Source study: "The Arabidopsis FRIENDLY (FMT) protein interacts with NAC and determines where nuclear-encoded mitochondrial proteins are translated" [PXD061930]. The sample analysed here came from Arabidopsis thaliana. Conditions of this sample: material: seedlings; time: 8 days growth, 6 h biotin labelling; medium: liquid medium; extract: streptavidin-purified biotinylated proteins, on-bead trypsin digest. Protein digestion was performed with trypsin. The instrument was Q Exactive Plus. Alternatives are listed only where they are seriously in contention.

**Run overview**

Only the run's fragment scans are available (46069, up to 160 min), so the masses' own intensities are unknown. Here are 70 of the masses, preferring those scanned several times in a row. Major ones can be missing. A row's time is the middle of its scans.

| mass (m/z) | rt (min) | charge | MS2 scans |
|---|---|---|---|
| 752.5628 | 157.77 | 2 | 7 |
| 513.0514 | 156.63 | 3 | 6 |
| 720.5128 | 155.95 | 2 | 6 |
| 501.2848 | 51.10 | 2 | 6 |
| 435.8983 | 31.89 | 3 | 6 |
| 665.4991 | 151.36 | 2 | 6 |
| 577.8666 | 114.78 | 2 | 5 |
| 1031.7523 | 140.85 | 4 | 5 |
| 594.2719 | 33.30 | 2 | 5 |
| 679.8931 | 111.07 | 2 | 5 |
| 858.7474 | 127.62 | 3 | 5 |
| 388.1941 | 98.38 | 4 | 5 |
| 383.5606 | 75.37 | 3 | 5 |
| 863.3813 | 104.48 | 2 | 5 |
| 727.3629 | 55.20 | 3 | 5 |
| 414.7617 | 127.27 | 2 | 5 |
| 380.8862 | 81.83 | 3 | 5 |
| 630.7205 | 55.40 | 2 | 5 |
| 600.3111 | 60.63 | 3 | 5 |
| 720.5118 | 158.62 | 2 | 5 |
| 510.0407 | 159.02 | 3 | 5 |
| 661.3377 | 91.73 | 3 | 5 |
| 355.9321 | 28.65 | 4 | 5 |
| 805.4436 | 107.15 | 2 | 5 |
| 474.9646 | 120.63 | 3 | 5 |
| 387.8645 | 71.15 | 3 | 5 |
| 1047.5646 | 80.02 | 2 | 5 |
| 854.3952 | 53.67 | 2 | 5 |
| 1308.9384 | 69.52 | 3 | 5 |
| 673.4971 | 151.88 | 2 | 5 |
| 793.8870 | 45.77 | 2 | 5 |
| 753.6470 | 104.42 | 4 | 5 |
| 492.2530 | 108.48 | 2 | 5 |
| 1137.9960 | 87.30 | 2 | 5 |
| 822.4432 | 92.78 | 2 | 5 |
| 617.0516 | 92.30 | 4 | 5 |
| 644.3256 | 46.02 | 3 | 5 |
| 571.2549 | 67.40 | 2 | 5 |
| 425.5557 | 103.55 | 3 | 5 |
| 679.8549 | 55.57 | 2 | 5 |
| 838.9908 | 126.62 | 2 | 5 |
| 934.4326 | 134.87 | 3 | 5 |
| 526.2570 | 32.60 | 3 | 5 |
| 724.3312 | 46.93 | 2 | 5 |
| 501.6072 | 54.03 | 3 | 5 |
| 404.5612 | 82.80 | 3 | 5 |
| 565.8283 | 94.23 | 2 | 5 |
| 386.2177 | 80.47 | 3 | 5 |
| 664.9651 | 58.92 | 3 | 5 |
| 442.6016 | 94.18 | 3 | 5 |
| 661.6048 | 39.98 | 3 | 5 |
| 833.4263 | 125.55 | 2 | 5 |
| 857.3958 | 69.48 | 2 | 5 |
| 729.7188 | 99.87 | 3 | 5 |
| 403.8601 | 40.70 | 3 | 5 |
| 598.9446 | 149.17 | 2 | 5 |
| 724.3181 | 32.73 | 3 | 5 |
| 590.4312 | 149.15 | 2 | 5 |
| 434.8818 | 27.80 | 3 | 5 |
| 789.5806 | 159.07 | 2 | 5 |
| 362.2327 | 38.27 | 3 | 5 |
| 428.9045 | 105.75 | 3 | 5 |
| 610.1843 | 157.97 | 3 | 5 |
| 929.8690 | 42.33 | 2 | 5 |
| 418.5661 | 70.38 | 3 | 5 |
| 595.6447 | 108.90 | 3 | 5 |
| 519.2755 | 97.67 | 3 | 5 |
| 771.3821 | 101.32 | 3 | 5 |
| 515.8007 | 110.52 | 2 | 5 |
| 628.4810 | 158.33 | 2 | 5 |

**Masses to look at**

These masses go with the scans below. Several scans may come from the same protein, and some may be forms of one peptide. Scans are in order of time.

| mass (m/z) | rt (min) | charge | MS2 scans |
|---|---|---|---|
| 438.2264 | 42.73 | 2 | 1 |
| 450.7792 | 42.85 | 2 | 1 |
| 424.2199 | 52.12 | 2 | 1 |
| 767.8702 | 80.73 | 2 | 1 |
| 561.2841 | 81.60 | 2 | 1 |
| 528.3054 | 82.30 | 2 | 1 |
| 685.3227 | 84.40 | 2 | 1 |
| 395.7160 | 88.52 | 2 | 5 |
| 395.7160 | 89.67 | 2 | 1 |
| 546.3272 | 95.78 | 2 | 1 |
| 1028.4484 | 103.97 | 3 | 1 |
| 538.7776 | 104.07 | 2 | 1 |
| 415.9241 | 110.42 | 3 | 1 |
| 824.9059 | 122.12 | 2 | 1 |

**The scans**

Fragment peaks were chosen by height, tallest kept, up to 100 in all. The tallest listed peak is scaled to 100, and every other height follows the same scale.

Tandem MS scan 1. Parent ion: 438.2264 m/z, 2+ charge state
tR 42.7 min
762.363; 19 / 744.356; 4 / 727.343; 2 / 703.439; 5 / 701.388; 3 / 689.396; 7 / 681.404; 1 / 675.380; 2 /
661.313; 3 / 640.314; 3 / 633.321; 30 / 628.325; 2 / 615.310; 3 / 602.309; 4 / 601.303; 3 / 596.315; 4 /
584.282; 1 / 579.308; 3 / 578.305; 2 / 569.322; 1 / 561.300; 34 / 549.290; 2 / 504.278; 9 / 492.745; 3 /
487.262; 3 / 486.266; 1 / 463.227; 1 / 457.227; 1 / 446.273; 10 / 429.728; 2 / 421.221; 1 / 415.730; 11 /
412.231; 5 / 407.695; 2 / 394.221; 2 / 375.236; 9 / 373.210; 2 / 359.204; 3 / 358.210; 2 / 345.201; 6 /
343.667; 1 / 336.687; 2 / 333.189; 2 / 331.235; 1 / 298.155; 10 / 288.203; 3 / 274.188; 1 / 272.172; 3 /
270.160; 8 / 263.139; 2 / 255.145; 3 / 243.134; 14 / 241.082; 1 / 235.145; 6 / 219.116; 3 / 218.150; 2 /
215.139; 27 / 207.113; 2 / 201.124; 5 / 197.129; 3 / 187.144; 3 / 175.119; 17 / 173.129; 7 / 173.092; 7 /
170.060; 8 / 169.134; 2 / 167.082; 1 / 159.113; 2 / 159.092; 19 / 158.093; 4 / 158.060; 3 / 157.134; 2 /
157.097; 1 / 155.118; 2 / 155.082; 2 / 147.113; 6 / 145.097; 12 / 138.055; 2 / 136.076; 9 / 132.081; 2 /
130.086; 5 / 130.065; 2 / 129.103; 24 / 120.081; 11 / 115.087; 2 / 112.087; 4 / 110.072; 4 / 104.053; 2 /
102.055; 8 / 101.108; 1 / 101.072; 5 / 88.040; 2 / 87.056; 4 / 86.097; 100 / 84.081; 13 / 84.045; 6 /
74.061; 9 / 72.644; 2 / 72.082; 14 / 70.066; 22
What it could be:
- LEEESLR, probability 98%
Protein: RNA-binding NOB1-like protein (NOB1, Q9FLL1) (or a close relative)
Matched peaks: y(1) = 175.119 | y(2) = 288.203 | y(3) = 375.236 | y(4) = 504.278 | y(5) = 633.321 | y(6) = 762.363 | b(2) = 243.134 | y(1)-NH3 = 158.093 | y(3)-NH3 = 358.210 | y(4)-H2O = 486.266 | y(5)-H2O = 615.310 | y(6)-H2O = 744.356 | a(2) = 215.139 | E-H2O immonium = 84.045 | L/I immonium = 86.097 | E immonium = 102.055 | R-NH3 immonium = 112.087
Probably mixed in: RPGTPSLNQSPR (3+), giving y(2) = 272.172 | y(3) = 359.204 | b(4) = 412.231 | y(4) = 487.262 | b(6) = 596.315 | y(5) = 601.303

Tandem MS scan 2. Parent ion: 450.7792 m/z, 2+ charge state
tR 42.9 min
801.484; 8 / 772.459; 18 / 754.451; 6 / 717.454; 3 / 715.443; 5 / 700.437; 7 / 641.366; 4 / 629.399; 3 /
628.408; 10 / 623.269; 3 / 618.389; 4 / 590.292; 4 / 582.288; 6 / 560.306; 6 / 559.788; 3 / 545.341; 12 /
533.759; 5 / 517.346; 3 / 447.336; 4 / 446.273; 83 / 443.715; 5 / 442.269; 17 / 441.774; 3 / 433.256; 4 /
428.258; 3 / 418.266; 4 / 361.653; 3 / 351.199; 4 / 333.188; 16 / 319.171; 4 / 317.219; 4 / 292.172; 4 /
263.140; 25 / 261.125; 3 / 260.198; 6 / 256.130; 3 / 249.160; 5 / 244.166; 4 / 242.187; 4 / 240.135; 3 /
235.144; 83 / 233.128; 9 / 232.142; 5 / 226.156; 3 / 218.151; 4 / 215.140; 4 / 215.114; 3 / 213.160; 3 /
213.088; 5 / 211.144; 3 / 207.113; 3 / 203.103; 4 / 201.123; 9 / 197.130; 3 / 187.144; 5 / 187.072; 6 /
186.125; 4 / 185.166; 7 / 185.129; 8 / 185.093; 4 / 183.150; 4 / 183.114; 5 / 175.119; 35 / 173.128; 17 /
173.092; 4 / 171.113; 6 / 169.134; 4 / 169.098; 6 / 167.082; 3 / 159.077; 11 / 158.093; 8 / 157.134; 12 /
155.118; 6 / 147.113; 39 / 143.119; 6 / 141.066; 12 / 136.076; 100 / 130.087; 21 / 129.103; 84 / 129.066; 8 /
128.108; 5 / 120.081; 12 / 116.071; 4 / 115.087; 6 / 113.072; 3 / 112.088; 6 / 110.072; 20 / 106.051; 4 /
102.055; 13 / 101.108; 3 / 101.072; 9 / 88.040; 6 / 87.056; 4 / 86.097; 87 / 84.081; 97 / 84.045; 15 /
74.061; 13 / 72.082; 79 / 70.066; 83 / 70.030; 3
What it could be:
- KGSPISALK, probability 99%
Protein: Probable eukaryotic translation initiation factor 5-2 (At1g77840, Q9S825)
Matched peaks: y(1) = 147.113 | y(2) = 260.198 | y(4) = 418.266 | y(6) = 628.408 | y(7) = 715.443 | y(8) = 772.459 | b(2) = 186.125 | b(7) = 641.366 | b(8) = 754.451 | y(1)-H2O = 129.103 | y(1)-NH3 = 130.087 | y(2)-H2O = 242.187 | y(4)-NH3(2+) = 201.123 | b(2)-NH3 = 169.098 | b(3)-NH3 = 256.130 | a(1) = 101.108 | precursor-H2O(2+) = 441.774 | precursor-NH3(2+) = 442.269 | P immonium = 70.066 | K-NH3 immonium = 84.081 | L/I immonium = 86.097

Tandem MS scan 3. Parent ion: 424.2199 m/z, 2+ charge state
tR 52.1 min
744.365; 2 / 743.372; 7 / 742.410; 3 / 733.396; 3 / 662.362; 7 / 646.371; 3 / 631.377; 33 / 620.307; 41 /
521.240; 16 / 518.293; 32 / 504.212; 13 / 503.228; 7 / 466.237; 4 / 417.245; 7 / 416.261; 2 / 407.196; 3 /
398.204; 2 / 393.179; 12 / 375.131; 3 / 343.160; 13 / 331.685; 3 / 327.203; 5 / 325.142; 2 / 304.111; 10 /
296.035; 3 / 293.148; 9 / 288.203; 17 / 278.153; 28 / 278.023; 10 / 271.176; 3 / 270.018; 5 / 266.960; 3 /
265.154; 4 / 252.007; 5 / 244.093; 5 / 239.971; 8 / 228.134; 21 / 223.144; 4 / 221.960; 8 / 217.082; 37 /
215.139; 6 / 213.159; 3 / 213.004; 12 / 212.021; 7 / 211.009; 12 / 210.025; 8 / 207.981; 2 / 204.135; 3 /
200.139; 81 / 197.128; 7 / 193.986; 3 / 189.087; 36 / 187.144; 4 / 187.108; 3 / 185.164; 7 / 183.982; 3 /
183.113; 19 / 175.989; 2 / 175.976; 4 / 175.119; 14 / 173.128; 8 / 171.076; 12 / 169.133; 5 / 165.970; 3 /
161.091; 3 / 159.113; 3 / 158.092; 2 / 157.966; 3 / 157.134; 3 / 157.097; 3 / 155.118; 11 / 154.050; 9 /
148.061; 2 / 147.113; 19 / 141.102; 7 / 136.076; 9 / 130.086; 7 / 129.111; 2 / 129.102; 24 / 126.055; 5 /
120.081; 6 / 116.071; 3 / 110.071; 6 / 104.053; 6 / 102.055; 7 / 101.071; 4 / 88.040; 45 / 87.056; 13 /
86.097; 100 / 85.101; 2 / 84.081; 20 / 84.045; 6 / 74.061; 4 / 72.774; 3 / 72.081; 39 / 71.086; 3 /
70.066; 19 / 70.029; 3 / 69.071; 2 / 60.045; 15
What it could be:
- NLVQDMK, probability 99%
Protein: Probable eukaryotic translation initiation factor 5-2 (At1g77840, Q9S825)
Matched peaks: y(1) = 147.113 | y(2) = 278.153 | y(3) = 393.179 | y(4) = 521.240 | y(5) = 620.307 | y(6) = 733.396 | b(2) = 228.134 | b(3) = 327.203 | y(1)-H2O = 129.102 | y(1)-NH3 = 130.086 | y(4)-H2O = 503.228 | y(4)-NH3 = 504.212 | a(1) = 87.056 | a(2) = 200.139 | int. VQD = 343.160 | int. QDM = 375.131 | V immonium = 72.081 | Q-NH3 immonium = 84.045 | K-NH3 immonium = 84.081 | L/I immonium = 86.097 | D immonium = 88.040 | Q immonium = 101.071 | M immonium = 104.053

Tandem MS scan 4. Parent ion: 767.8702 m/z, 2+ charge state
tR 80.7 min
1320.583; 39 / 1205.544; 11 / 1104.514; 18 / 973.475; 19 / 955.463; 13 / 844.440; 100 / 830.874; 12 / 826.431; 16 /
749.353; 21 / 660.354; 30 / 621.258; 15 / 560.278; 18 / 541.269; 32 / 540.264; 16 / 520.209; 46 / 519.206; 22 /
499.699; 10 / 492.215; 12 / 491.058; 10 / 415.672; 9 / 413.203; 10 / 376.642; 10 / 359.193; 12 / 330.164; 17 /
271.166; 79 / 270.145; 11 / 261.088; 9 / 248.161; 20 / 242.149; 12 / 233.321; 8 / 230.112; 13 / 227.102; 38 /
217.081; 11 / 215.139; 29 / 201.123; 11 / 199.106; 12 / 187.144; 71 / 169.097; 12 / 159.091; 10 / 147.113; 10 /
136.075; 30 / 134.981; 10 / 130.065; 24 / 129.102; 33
What it could be:
- TIDTMEPSPESLSK, probability 99%
Protein: RNA-binding NOB1-like protein (NOB1, Q9FLL1)
Matched peaks: y(1) = 147.113 | y(6) = 660.354 | y(8) = 844.440 | y(9) = 973.475 | y(10) = 1104.514 | y(12) = 1320.583 | b(2) = 215.139 | b(3) = 330.164 | y(1)-H2O = 129.102 | y(8)-H2O = 826.431 | y(9)-H2O = 955.463 | b(4)-H2O = 413.203 | a(2) = 187.144

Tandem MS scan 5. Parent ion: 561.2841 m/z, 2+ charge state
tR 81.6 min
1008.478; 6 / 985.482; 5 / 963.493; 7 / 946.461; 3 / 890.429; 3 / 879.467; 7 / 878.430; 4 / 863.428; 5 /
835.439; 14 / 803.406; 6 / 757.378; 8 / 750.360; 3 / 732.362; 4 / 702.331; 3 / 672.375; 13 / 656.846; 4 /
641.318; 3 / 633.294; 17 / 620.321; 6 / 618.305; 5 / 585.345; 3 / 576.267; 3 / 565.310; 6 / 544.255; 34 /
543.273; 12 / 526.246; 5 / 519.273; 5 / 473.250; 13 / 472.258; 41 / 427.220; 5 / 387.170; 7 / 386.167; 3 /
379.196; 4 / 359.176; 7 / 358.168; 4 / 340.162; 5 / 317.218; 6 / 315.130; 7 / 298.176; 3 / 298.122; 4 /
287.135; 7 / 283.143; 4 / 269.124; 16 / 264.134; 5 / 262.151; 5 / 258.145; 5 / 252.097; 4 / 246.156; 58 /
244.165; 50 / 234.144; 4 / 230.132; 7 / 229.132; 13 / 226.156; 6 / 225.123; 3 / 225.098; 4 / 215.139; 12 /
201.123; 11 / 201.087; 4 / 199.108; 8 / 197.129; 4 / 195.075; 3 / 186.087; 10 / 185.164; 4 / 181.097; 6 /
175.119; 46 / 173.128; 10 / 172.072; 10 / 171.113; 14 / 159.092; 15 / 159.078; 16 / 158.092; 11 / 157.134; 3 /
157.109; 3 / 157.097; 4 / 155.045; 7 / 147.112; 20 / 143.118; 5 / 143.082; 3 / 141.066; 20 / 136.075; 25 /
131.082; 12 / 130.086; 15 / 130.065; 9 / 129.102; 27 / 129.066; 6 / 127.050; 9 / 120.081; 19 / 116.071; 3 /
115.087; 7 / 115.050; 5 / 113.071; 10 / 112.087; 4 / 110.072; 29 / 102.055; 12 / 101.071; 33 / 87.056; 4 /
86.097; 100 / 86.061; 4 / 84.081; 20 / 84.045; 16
What it could be:
- GTQYSIPMPK, probability 99%
Protein: RNA-binding NOB1-like protein (NOB1, Q9FLL1)
Matched peaks: y(1) = 147.112 | y(2) = 244.165 | y(4) = 472.258 | y(5) = 585.345 | y(6) = 672.375 | y(7) = 835.439 | y(8) = 963.493 | b(2) = 159.078 | b(3) = 287.135 | y(1)-H2O = 129.102 | y(1)-NH3 = 130.086 | y(2)-H2O = 226.156 | y(8)-NH3 = 946.461 | y(8)-H2O(2+) = 473.250 | b(2)-H2O = 141.066 | b(3)-H2O = 269.124 | b(6)-NH3 = 633.294 | a(2) = 131.082 | int. SIP = 298.176 | Q-NH3 immonium = 84.045 | K-NH3 immonium = 84.081 | L/I immonium = 86.097 | Q immonium = 101.071 | Y immonium = 136.075

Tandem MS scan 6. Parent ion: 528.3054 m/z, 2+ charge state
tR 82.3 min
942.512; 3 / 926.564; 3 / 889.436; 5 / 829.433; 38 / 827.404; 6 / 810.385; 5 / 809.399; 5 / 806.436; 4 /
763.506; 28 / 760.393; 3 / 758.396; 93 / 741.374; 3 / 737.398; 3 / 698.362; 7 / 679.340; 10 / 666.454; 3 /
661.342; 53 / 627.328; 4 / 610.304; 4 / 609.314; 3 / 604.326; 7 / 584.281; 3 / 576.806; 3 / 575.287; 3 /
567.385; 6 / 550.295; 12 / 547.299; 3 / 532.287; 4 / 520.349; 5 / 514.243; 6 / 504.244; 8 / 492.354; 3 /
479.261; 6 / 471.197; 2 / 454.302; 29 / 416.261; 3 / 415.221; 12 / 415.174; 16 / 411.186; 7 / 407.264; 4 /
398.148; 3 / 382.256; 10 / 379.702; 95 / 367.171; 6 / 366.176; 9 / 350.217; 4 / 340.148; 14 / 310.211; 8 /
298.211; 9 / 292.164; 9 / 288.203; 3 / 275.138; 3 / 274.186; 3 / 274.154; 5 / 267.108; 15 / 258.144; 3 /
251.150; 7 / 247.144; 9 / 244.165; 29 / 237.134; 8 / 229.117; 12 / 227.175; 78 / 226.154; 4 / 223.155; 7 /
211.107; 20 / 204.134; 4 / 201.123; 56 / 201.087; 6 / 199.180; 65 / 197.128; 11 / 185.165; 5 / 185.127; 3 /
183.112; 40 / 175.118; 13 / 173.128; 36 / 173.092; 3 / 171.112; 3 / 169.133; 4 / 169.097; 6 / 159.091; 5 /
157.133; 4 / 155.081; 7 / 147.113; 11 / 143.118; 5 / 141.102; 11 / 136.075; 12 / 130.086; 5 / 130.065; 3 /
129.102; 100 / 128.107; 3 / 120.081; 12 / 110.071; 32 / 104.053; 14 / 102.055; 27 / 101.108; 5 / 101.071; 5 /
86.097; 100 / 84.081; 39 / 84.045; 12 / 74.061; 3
What it could be:
- LLAPGGMQIR, probability 99%
Protein: RNA-binding NOB1-like protein (NOB1, Q9FLL1)
Matched peaks: y(1) = 175.118 | y(2) = 288.203 | y(3) = 416.261 | y(4) = 547.299 | y(5) = 604.326 | y(6) = 661.342 | y(7) = 758.396 | y(7)(2+) = 379.702 | y(8) = 829.433 | y(8)(2+) = 415.221 | y(9) = 942.512 | b(2) = 227.175 | b(3) = 298.211 | y(7)-NH3 = 741.374 | a(2) = 199.180 | int. AP-CO = 141.102 | int. PG = 155.081 | int. LA-CO = 157.133 | int. AP = 169.097 | int. LA = 185.127 | int. PGGMQI = 584.281 | Q-NH3 immonium = 84.045 | L/I immonium = 86.097 | Q immonium = 101.071 | M immonium = 104.053

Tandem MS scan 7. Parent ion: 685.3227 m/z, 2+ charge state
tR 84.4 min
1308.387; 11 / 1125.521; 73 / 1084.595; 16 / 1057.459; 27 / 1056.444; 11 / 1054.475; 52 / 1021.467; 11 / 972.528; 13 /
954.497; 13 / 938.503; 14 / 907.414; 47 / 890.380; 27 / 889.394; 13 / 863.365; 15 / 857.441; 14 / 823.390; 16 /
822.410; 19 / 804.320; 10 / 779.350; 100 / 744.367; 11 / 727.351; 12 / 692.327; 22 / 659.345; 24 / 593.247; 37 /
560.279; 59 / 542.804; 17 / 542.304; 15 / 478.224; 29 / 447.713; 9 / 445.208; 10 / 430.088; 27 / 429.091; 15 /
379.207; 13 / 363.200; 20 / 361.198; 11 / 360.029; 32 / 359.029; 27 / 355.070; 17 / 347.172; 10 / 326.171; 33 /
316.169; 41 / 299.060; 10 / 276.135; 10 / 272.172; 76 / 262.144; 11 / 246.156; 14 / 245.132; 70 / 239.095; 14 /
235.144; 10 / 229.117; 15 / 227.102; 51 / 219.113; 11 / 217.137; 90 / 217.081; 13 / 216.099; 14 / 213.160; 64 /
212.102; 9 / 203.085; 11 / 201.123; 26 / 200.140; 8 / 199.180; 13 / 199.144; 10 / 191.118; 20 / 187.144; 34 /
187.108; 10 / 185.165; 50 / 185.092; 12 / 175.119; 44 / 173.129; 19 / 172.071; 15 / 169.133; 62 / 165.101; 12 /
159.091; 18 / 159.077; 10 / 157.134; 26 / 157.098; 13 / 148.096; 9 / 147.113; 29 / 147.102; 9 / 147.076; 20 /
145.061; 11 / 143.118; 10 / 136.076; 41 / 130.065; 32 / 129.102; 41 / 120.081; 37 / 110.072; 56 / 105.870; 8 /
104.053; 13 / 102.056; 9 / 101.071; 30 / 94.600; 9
What it could be:
- LMAFQSVDDSTR, probability 99%
Protein: Phosphatidylserine decarboxylase proenzyme 3 (PSD3, A4GNA8)
Matched peaks: y(1) = 175.119 | y(3) = 363.200 | y(4) = 478.224 | y(5) = 593.247 | y(6) = 692.327 | y(7) = 779.350 | y(8) = 907.414 | y(9) = 1054.475 | y(10) = 1125.521 | b(2) = 245.132 | b(3) = 316.169 | y(8)-H2O = 889.394 | y(8)-NH3 = 890.380 | y(8)-H2O(2+) = 445.208 | a(2) = 217.137 | int. AFQ = 347.172 | Q immonium = 101.071 | M immonium = 104.053 | F immonium = 120.081

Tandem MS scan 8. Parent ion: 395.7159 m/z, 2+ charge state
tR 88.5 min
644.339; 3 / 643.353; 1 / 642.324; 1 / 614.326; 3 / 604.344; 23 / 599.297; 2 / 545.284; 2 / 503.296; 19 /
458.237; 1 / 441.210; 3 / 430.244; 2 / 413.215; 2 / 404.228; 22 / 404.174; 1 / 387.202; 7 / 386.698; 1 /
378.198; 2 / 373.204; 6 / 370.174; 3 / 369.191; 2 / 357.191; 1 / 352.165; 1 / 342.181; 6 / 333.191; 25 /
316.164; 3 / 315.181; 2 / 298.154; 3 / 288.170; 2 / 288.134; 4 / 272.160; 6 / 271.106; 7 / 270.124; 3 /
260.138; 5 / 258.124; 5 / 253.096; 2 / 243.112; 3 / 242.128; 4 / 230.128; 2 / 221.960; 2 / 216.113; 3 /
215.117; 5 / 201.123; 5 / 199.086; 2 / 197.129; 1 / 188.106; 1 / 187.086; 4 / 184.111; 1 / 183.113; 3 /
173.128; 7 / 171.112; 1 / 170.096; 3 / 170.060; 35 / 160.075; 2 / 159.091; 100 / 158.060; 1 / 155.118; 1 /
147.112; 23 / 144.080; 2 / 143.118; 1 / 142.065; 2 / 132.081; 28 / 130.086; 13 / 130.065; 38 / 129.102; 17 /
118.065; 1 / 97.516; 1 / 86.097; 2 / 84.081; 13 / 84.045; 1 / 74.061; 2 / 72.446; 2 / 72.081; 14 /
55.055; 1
What it could be: unidentified

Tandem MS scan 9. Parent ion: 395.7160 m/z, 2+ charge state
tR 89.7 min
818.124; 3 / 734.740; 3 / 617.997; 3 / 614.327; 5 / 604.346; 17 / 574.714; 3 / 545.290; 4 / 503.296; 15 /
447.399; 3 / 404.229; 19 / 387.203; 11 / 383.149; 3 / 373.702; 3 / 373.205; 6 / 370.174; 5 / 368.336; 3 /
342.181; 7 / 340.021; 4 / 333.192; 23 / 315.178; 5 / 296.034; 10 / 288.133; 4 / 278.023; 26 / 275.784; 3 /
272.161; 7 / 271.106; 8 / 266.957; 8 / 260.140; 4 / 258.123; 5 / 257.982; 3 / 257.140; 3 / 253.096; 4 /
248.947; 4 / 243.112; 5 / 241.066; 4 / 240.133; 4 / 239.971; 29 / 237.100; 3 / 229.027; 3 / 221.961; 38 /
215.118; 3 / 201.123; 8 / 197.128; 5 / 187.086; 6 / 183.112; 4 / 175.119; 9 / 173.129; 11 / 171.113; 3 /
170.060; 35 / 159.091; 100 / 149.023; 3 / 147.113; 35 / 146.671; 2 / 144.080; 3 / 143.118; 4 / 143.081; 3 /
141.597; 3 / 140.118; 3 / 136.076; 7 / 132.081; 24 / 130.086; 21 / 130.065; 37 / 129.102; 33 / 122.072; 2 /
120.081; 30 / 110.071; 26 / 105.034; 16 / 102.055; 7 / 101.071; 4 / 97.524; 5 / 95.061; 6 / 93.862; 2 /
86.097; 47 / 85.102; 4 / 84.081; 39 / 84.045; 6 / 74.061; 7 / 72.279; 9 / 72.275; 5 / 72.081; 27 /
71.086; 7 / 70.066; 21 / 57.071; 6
What it could be:
- WTGLTGR, probability 40%
Protein: AT3G12570 protein (At3g12570, B9DH45), if the peptide is right
Matched peaks: y(1) = 175.119 | y(3) = 333.192 | y(5) = 503.296 | y(6) = 604.346 | b(2) = 288.133 | y(2)-NH3 = 215.118 | y(3)-H2O = 315.178 | a(2) = 260.140 | precursor-NH3(2+) = 387.203 | int. TGL = 272.161 | T immonium = 74.061 | L/I immonium = 86.097 | W immonium = 159.091

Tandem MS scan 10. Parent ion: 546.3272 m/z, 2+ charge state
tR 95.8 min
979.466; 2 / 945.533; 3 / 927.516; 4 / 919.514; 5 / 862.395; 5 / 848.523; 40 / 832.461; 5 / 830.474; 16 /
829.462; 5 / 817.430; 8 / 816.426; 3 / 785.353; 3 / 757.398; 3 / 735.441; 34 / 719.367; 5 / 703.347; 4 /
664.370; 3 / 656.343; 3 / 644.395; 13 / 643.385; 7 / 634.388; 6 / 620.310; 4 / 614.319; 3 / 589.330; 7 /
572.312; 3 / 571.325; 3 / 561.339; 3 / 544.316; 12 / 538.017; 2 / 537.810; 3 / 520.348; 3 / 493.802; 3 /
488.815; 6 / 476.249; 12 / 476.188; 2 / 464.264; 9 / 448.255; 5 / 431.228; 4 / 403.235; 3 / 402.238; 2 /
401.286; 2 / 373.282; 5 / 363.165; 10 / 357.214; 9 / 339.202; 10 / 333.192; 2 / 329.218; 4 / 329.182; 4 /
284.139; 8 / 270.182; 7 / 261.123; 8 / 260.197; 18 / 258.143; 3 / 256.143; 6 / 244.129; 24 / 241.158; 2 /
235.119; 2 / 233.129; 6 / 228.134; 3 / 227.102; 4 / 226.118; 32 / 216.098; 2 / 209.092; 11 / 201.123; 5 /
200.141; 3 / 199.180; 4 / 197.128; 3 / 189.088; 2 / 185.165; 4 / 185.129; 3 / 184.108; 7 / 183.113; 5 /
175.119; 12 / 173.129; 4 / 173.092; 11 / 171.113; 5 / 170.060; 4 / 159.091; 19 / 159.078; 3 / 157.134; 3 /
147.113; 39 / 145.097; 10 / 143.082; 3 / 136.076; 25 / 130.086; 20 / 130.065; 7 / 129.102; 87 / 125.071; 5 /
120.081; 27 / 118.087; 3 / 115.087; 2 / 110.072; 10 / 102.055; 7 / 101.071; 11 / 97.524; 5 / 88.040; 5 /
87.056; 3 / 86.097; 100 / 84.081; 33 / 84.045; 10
What it could be:
- DKLTNFILK, probability 99%
Protein: Probable eukaryotic translation initiation factor 5-2 (At1g77840, Q9S825)
Matched peaks: y(1) = 147.113 | y(2) = 260.197 | y(3) = 373.282 | y(4) = 520.348 | y(5) = 634.388 | y(6) = 735.441 | y(7) = 848.523 | y(8)(2+) = 488.815 | b(2) = 244.129 | b(3) = 357.214 | b(5) = 572.312 | b(6) = 719.367 | b(7) = 832.461 | b(8) = 945.533 | y(1)-H2O = 129.102 | y(1)-NH3 = 130.086 | b(2)-H2O = 226.118 | b(2)-NH3 = 227.102 | b(3)-H2O = 339.202 | b(8)-H2O = 927.516 | b(8)-H2O(2+) = 464.264 | a(1) = 88.040 | a(3) = 329.218 | precursor-NH3(2+) = 537.810 | int. TN = 216.098 | int. LTN = 329.182 | int. TNF = 363.165 | int. LTNF = 476.249 | K-NH3 immonium = 84.081 | L/I immonium = 86.097 | N immonium = 87.056 | F immonium = 120.081

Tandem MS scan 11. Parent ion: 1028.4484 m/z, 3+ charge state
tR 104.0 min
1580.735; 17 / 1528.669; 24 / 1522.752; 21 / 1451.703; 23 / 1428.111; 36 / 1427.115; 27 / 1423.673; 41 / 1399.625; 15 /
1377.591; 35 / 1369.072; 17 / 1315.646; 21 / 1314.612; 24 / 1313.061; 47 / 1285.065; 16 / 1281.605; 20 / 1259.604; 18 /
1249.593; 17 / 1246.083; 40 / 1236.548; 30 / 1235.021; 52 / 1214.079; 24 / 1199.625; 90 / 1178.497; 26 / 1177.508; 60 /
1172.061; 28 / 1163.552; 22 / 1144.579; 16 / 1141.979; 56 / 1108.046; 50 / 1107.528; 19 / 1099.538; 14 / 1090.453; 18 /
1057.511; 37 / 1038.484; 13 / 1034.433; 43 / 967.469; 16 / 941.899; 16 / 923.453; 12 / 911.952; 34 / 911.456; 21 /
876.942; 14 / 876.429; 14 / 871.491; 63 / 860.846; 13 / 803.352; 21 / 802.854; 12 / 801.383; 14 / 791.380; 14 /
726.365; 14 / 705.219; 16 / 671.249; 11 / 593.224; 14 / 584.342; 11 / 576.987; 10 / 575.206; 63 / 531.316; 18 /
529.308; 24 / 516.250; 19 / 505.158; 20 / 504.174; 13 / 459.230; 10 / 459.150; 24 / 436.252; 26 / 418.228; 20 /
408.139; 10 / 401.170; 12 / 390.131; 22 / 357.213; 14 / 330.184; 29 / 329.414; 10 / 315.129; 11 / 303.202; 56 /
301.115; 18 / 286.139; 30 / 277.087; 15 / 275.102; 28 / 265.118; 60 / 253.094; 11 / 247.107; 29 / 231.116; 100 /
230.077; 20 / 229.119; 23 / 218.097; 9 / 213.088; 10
What it could be:
- MVVEGVDASQGQYDDDDDASDWRPAVSR, probability 99%
Protein: RNA-binding NOB1-like protein (NOB1, Q9FLL1)
Matched peaks: y(5) = 529.308 | y(7) = 871.491 | y(7)(2+) = 436.252 | y(10) = 1144.579 | y(11) = 1259.604 | y(14)(2+) = 802.854 | y(16)(2+) = 941.899 | y(18)(2+) = 1034.433 | y(20)(2+) = 1141.979 | y(21)(2+) = 1177.508 | y(22)(2+) = 1235.021 | y(24)(2+) = 1313.061 | y(25)(2+) = 1377.591 | y(26)(2+) = 1427.115 | b(2) = 231.116 | b(3) = 330.184 | b(4) = 459.230 | b(5) = 516.250 | b(8) = 801.383 | y(25)-NH3(2+) = 1369.072 | int. VEG = 286.139 | int. EGVD = 401.170 | y(14)(2+) M+1 = 803.352

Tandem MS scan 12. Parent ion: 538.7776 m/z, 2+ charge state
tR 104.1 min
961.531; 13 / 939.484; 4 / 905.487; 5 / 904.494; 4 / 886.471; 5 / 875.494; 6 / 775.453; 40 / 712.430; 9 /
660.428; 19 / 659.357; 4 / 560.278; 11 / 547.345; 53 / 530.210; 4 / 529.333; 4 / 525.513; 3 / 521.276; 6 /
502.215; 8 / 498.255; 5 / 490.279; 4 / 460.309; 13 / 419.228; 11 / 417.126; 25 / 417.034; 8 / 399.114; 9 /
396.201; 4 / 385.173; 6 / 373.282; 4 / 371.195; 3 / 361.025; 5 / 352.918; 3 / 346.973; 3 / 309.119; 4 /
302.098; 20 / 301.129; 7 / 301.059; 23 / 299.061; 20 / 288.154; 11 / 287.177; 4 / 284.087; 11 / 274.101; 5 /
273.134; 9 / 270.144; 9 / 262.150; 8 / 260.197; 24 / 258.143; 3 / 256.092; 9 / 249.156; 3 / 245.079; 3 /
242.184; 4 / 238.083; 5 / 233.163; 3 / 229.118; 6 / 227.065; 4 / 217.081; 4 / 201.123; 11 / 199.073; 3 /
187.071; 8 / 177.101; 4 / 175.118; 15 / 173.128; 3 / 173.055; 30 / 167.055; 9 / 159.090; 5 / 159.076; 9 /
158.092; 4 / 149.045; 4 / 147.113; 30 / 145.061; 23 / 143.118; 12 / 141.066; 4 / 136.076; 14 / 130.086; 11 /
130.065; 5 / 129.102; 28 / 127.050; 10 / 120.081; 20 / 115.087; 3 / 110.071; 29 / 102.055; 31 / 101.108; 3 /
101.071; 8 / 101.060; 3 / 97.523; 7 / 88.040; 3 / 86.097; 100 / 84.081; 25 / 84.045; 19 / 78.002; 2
What it could be:
- N[Deamidated]GEDISSILK, probability 99%
Protein: RNA-binding NOB1-like protein (NOB1, Q9FLL1)
Matched peaks: y(1) = 147.113 | y(2) = 260.197 | y(3) = 373.282 | y(4) = 460.309 | y(5) = 547.345 | y(6) = 660.428 | y(7) = 775.453 | y(8) = 904.494 | y(9) = 961.531 | b(2) = 173.055 | b(3) = 302.098 | b(4) = 417.126 | b(5) = 530.210 | y(1)-H2O = 129.102 | y(1)-NH3 = 130.086 | y(2)-H2O = 242.184 | y(5)-H2O = 529.333 | b(3)-H2O = 284.087 | b(4)-H2O = 399.114 | a(1) = 88.040 | a(2) = 145.061 | a(3) = 274.101 | a(5) = 502.215 | int. GE-CO = 159.076 | int. IS-CO = 173.128 | int. GE = 187.071 | int. IS = 201.123 | int. ED-CO = 217.081 | int. ED-H2O = 227.065 | int. DI = 229.118 | int. ED = 245.079 | int. ISS-H2O = 270.144 | int. ISS = 288.154 | E-H2O immonium = 84.045 | K-NH3 immonium = 84.081 | L/I immonium = 86.097 | K immonium = 101.108 | E immonium = 102.055

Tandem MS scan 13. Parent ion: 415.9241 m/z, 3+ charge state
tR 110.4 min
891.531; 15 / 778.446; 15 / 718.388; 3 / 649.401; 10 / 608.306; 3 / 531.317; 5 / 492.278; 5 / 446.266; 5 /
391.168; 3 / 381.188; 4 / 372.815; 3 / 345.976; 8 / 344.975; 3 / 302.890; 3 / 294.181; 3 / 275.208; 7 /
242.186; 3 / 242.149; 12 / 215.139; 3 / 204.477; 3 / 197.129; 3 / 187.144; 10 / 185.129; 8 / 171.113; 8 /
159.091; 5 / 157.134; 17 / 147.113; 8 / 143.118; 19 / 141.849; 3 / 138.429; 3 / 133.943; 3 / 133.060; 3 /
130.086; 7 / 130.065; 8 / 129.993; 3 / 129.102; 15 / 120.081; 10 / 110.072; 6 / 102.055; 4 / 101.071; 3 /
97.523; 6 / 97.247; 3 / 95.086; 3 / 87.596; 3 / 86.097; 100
What it could be:
- LAGLLENFIKK, probability 99%
Protein: Probable eukaryotic translation initiation factor 5-2 (At1g77840, Q9S825) (or a close relative)
Matched peaks: y(1) = 147.113 | y(2) = 275.208 | y(5) = 649.401 | y(6) = 778.446 | y(7) = 891.531 | y(7)(2+) = 446.266 | y(9)(2+) = 531.317 | b(2) = 185.129 | b(3) = 242.149 | y(1)-H2O = 129.102 | y(1)-NH3 = 130.086 | a(2) = 157.134 | int. GL-CO = 143.118 | int. GL = 171.113 | int. IK = 242.186 | L/I immonium = 86.097 | E immonium = 102.055 | F immonium = 120.081

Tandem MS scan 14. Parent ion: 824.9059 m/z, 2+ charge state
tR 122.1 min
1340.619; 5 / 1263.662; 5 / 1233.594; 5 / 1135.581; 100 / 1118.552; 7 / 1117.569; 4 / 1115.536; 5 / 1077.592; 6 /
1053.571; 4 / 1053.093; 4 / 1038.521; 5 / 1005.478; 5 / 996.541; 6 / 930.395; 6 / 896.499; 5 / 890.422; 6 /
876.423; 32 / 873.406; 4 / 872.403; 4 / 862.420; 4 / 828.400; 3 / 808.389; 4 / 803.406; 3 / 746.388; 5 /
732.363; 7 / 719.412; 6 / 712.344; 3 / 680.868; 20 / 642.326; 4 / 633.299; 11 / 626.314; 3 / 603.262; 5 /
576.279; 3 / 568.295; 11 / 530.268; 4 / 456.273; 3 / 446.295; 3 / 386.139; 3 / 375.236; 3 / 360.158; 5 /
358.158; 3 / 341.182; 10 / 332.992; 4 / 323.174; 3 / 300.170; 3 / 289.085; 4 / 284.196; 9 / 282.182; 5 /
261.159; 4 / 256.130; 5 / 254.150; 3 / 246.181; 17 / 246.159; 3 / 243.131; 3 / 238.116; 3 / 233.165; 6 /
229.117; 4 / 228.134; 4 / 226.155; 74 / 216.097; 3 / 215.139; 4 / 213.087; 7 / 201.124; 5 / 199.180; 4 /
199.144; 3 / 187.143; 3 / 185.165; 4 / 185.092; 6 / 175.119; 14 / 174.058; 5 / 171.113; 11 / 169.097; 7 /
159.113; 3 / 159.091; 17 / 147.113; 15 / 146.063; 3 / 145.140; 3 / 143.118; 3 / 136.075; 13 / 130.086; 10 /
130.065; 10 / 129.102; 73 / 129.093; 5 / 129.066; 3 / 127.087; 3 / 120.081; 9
What it could be:
- [Acetyl]-MDPKPTSMWSSIVK, probability 99%
Protein: RNA-binding NOB1-like protein (NOB1, Q9FLL1)
Matched peaks: y(1) = 147.113 | y(2) = 246.181 | y(4) = 446.295 | y(6) = 719.412 | y(9) = 1038.521 | y(10) = 1135.581 | y(10)(2+) = 568.295 | y(11) = 1263.662 | y(12)(2+) = 680.868 | b(1) = 174.058 | b(2) = 289.085 | b(3) = 386.139 | b(6) = 712.344 | b(8) = 930.395 | y(1)-H2O = 129.102 | y(1)-NH3 = 130.086 | y(10)-H2O = 1117.569 | y(10)-NH3 = 1118.552 | a(1) = 146.063 | int. DPK = 341.182 | int. PTSMW = 603.262 | int. PKPTSM = 642.326 | W immonium = 159.091
Probably mixed in: AVLMDLEPGTMDSLR (2+), giving b(2) = 171.113 | y(1) = 175.119 | b(3) = 284.196 | y(3) = 375.236 | b(5) = 530.268 | y(8) = 876.423

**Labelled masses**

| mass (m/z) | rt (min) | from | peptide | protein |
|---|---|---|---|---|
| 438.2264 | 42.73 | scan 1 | LEEESLR | NOB1 (or a close relative) |
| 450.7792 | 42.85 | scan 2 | KGSPISALK | At1g77840 |
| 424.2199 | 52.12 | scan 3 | NLVQDMK | At1g77840 |
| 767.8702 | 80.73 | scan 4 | TIDTMEPSPESLSK | NOB1 |
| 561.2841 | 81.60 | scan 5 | GTQYSIPMPK | NOB1 |
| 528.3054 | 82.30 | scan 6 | LLAPGGMQIR | NOB1 |
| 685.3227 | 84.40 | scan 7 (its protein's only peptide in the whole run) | LMAFQSVDDSTR | PSD3 (rests on one peptide) |
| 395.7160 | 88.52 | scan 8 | unassigned | - |
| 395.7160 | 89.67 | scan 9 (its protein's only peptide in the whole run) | WTGLTGR (only a guess) | AT3G12570 protein (B9DH45), if the peptide is right (rests on one peptide) |
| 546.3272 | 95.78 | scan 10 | DKLTNFILK | At1g77840 |
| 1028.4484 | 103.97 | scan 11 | MVVEGVDASQGQYDDDDDASDWRPAVSR | NOB1 |
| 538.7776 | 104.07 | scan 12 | N[Deamidated]GEDISSILK | NOB1 |
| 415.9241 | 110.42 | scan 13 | LAGLLENFIKK | At1g77840 (or a close relative) |
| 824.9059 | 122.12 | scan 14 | [Acetyl]-MDPKPTSMWSSIVK | NOB1 |

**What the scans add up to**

- Scans 1, 4, 5, 6, 11, 12 and 14: 7 peptides of RNA-binding NOB1-like protein (NOB1, Q9FLL1). These scans cover residues 1-14, 93-106, 250-277, 327-336, 340-346, 444-453 and 511-520 of its 602 residues. 1 of the peptides could also come from a close relative.
- Scans 2, 3, 10 and 13: 4 peptides of Probable eukaryotic translation initiation factor 5-2 (At1g77840, Q9S825). These scans cover residues 87-97, 136-144, 286-292 and 297-305 of its 437 residues. 1 of the peptides could also come from a close relative.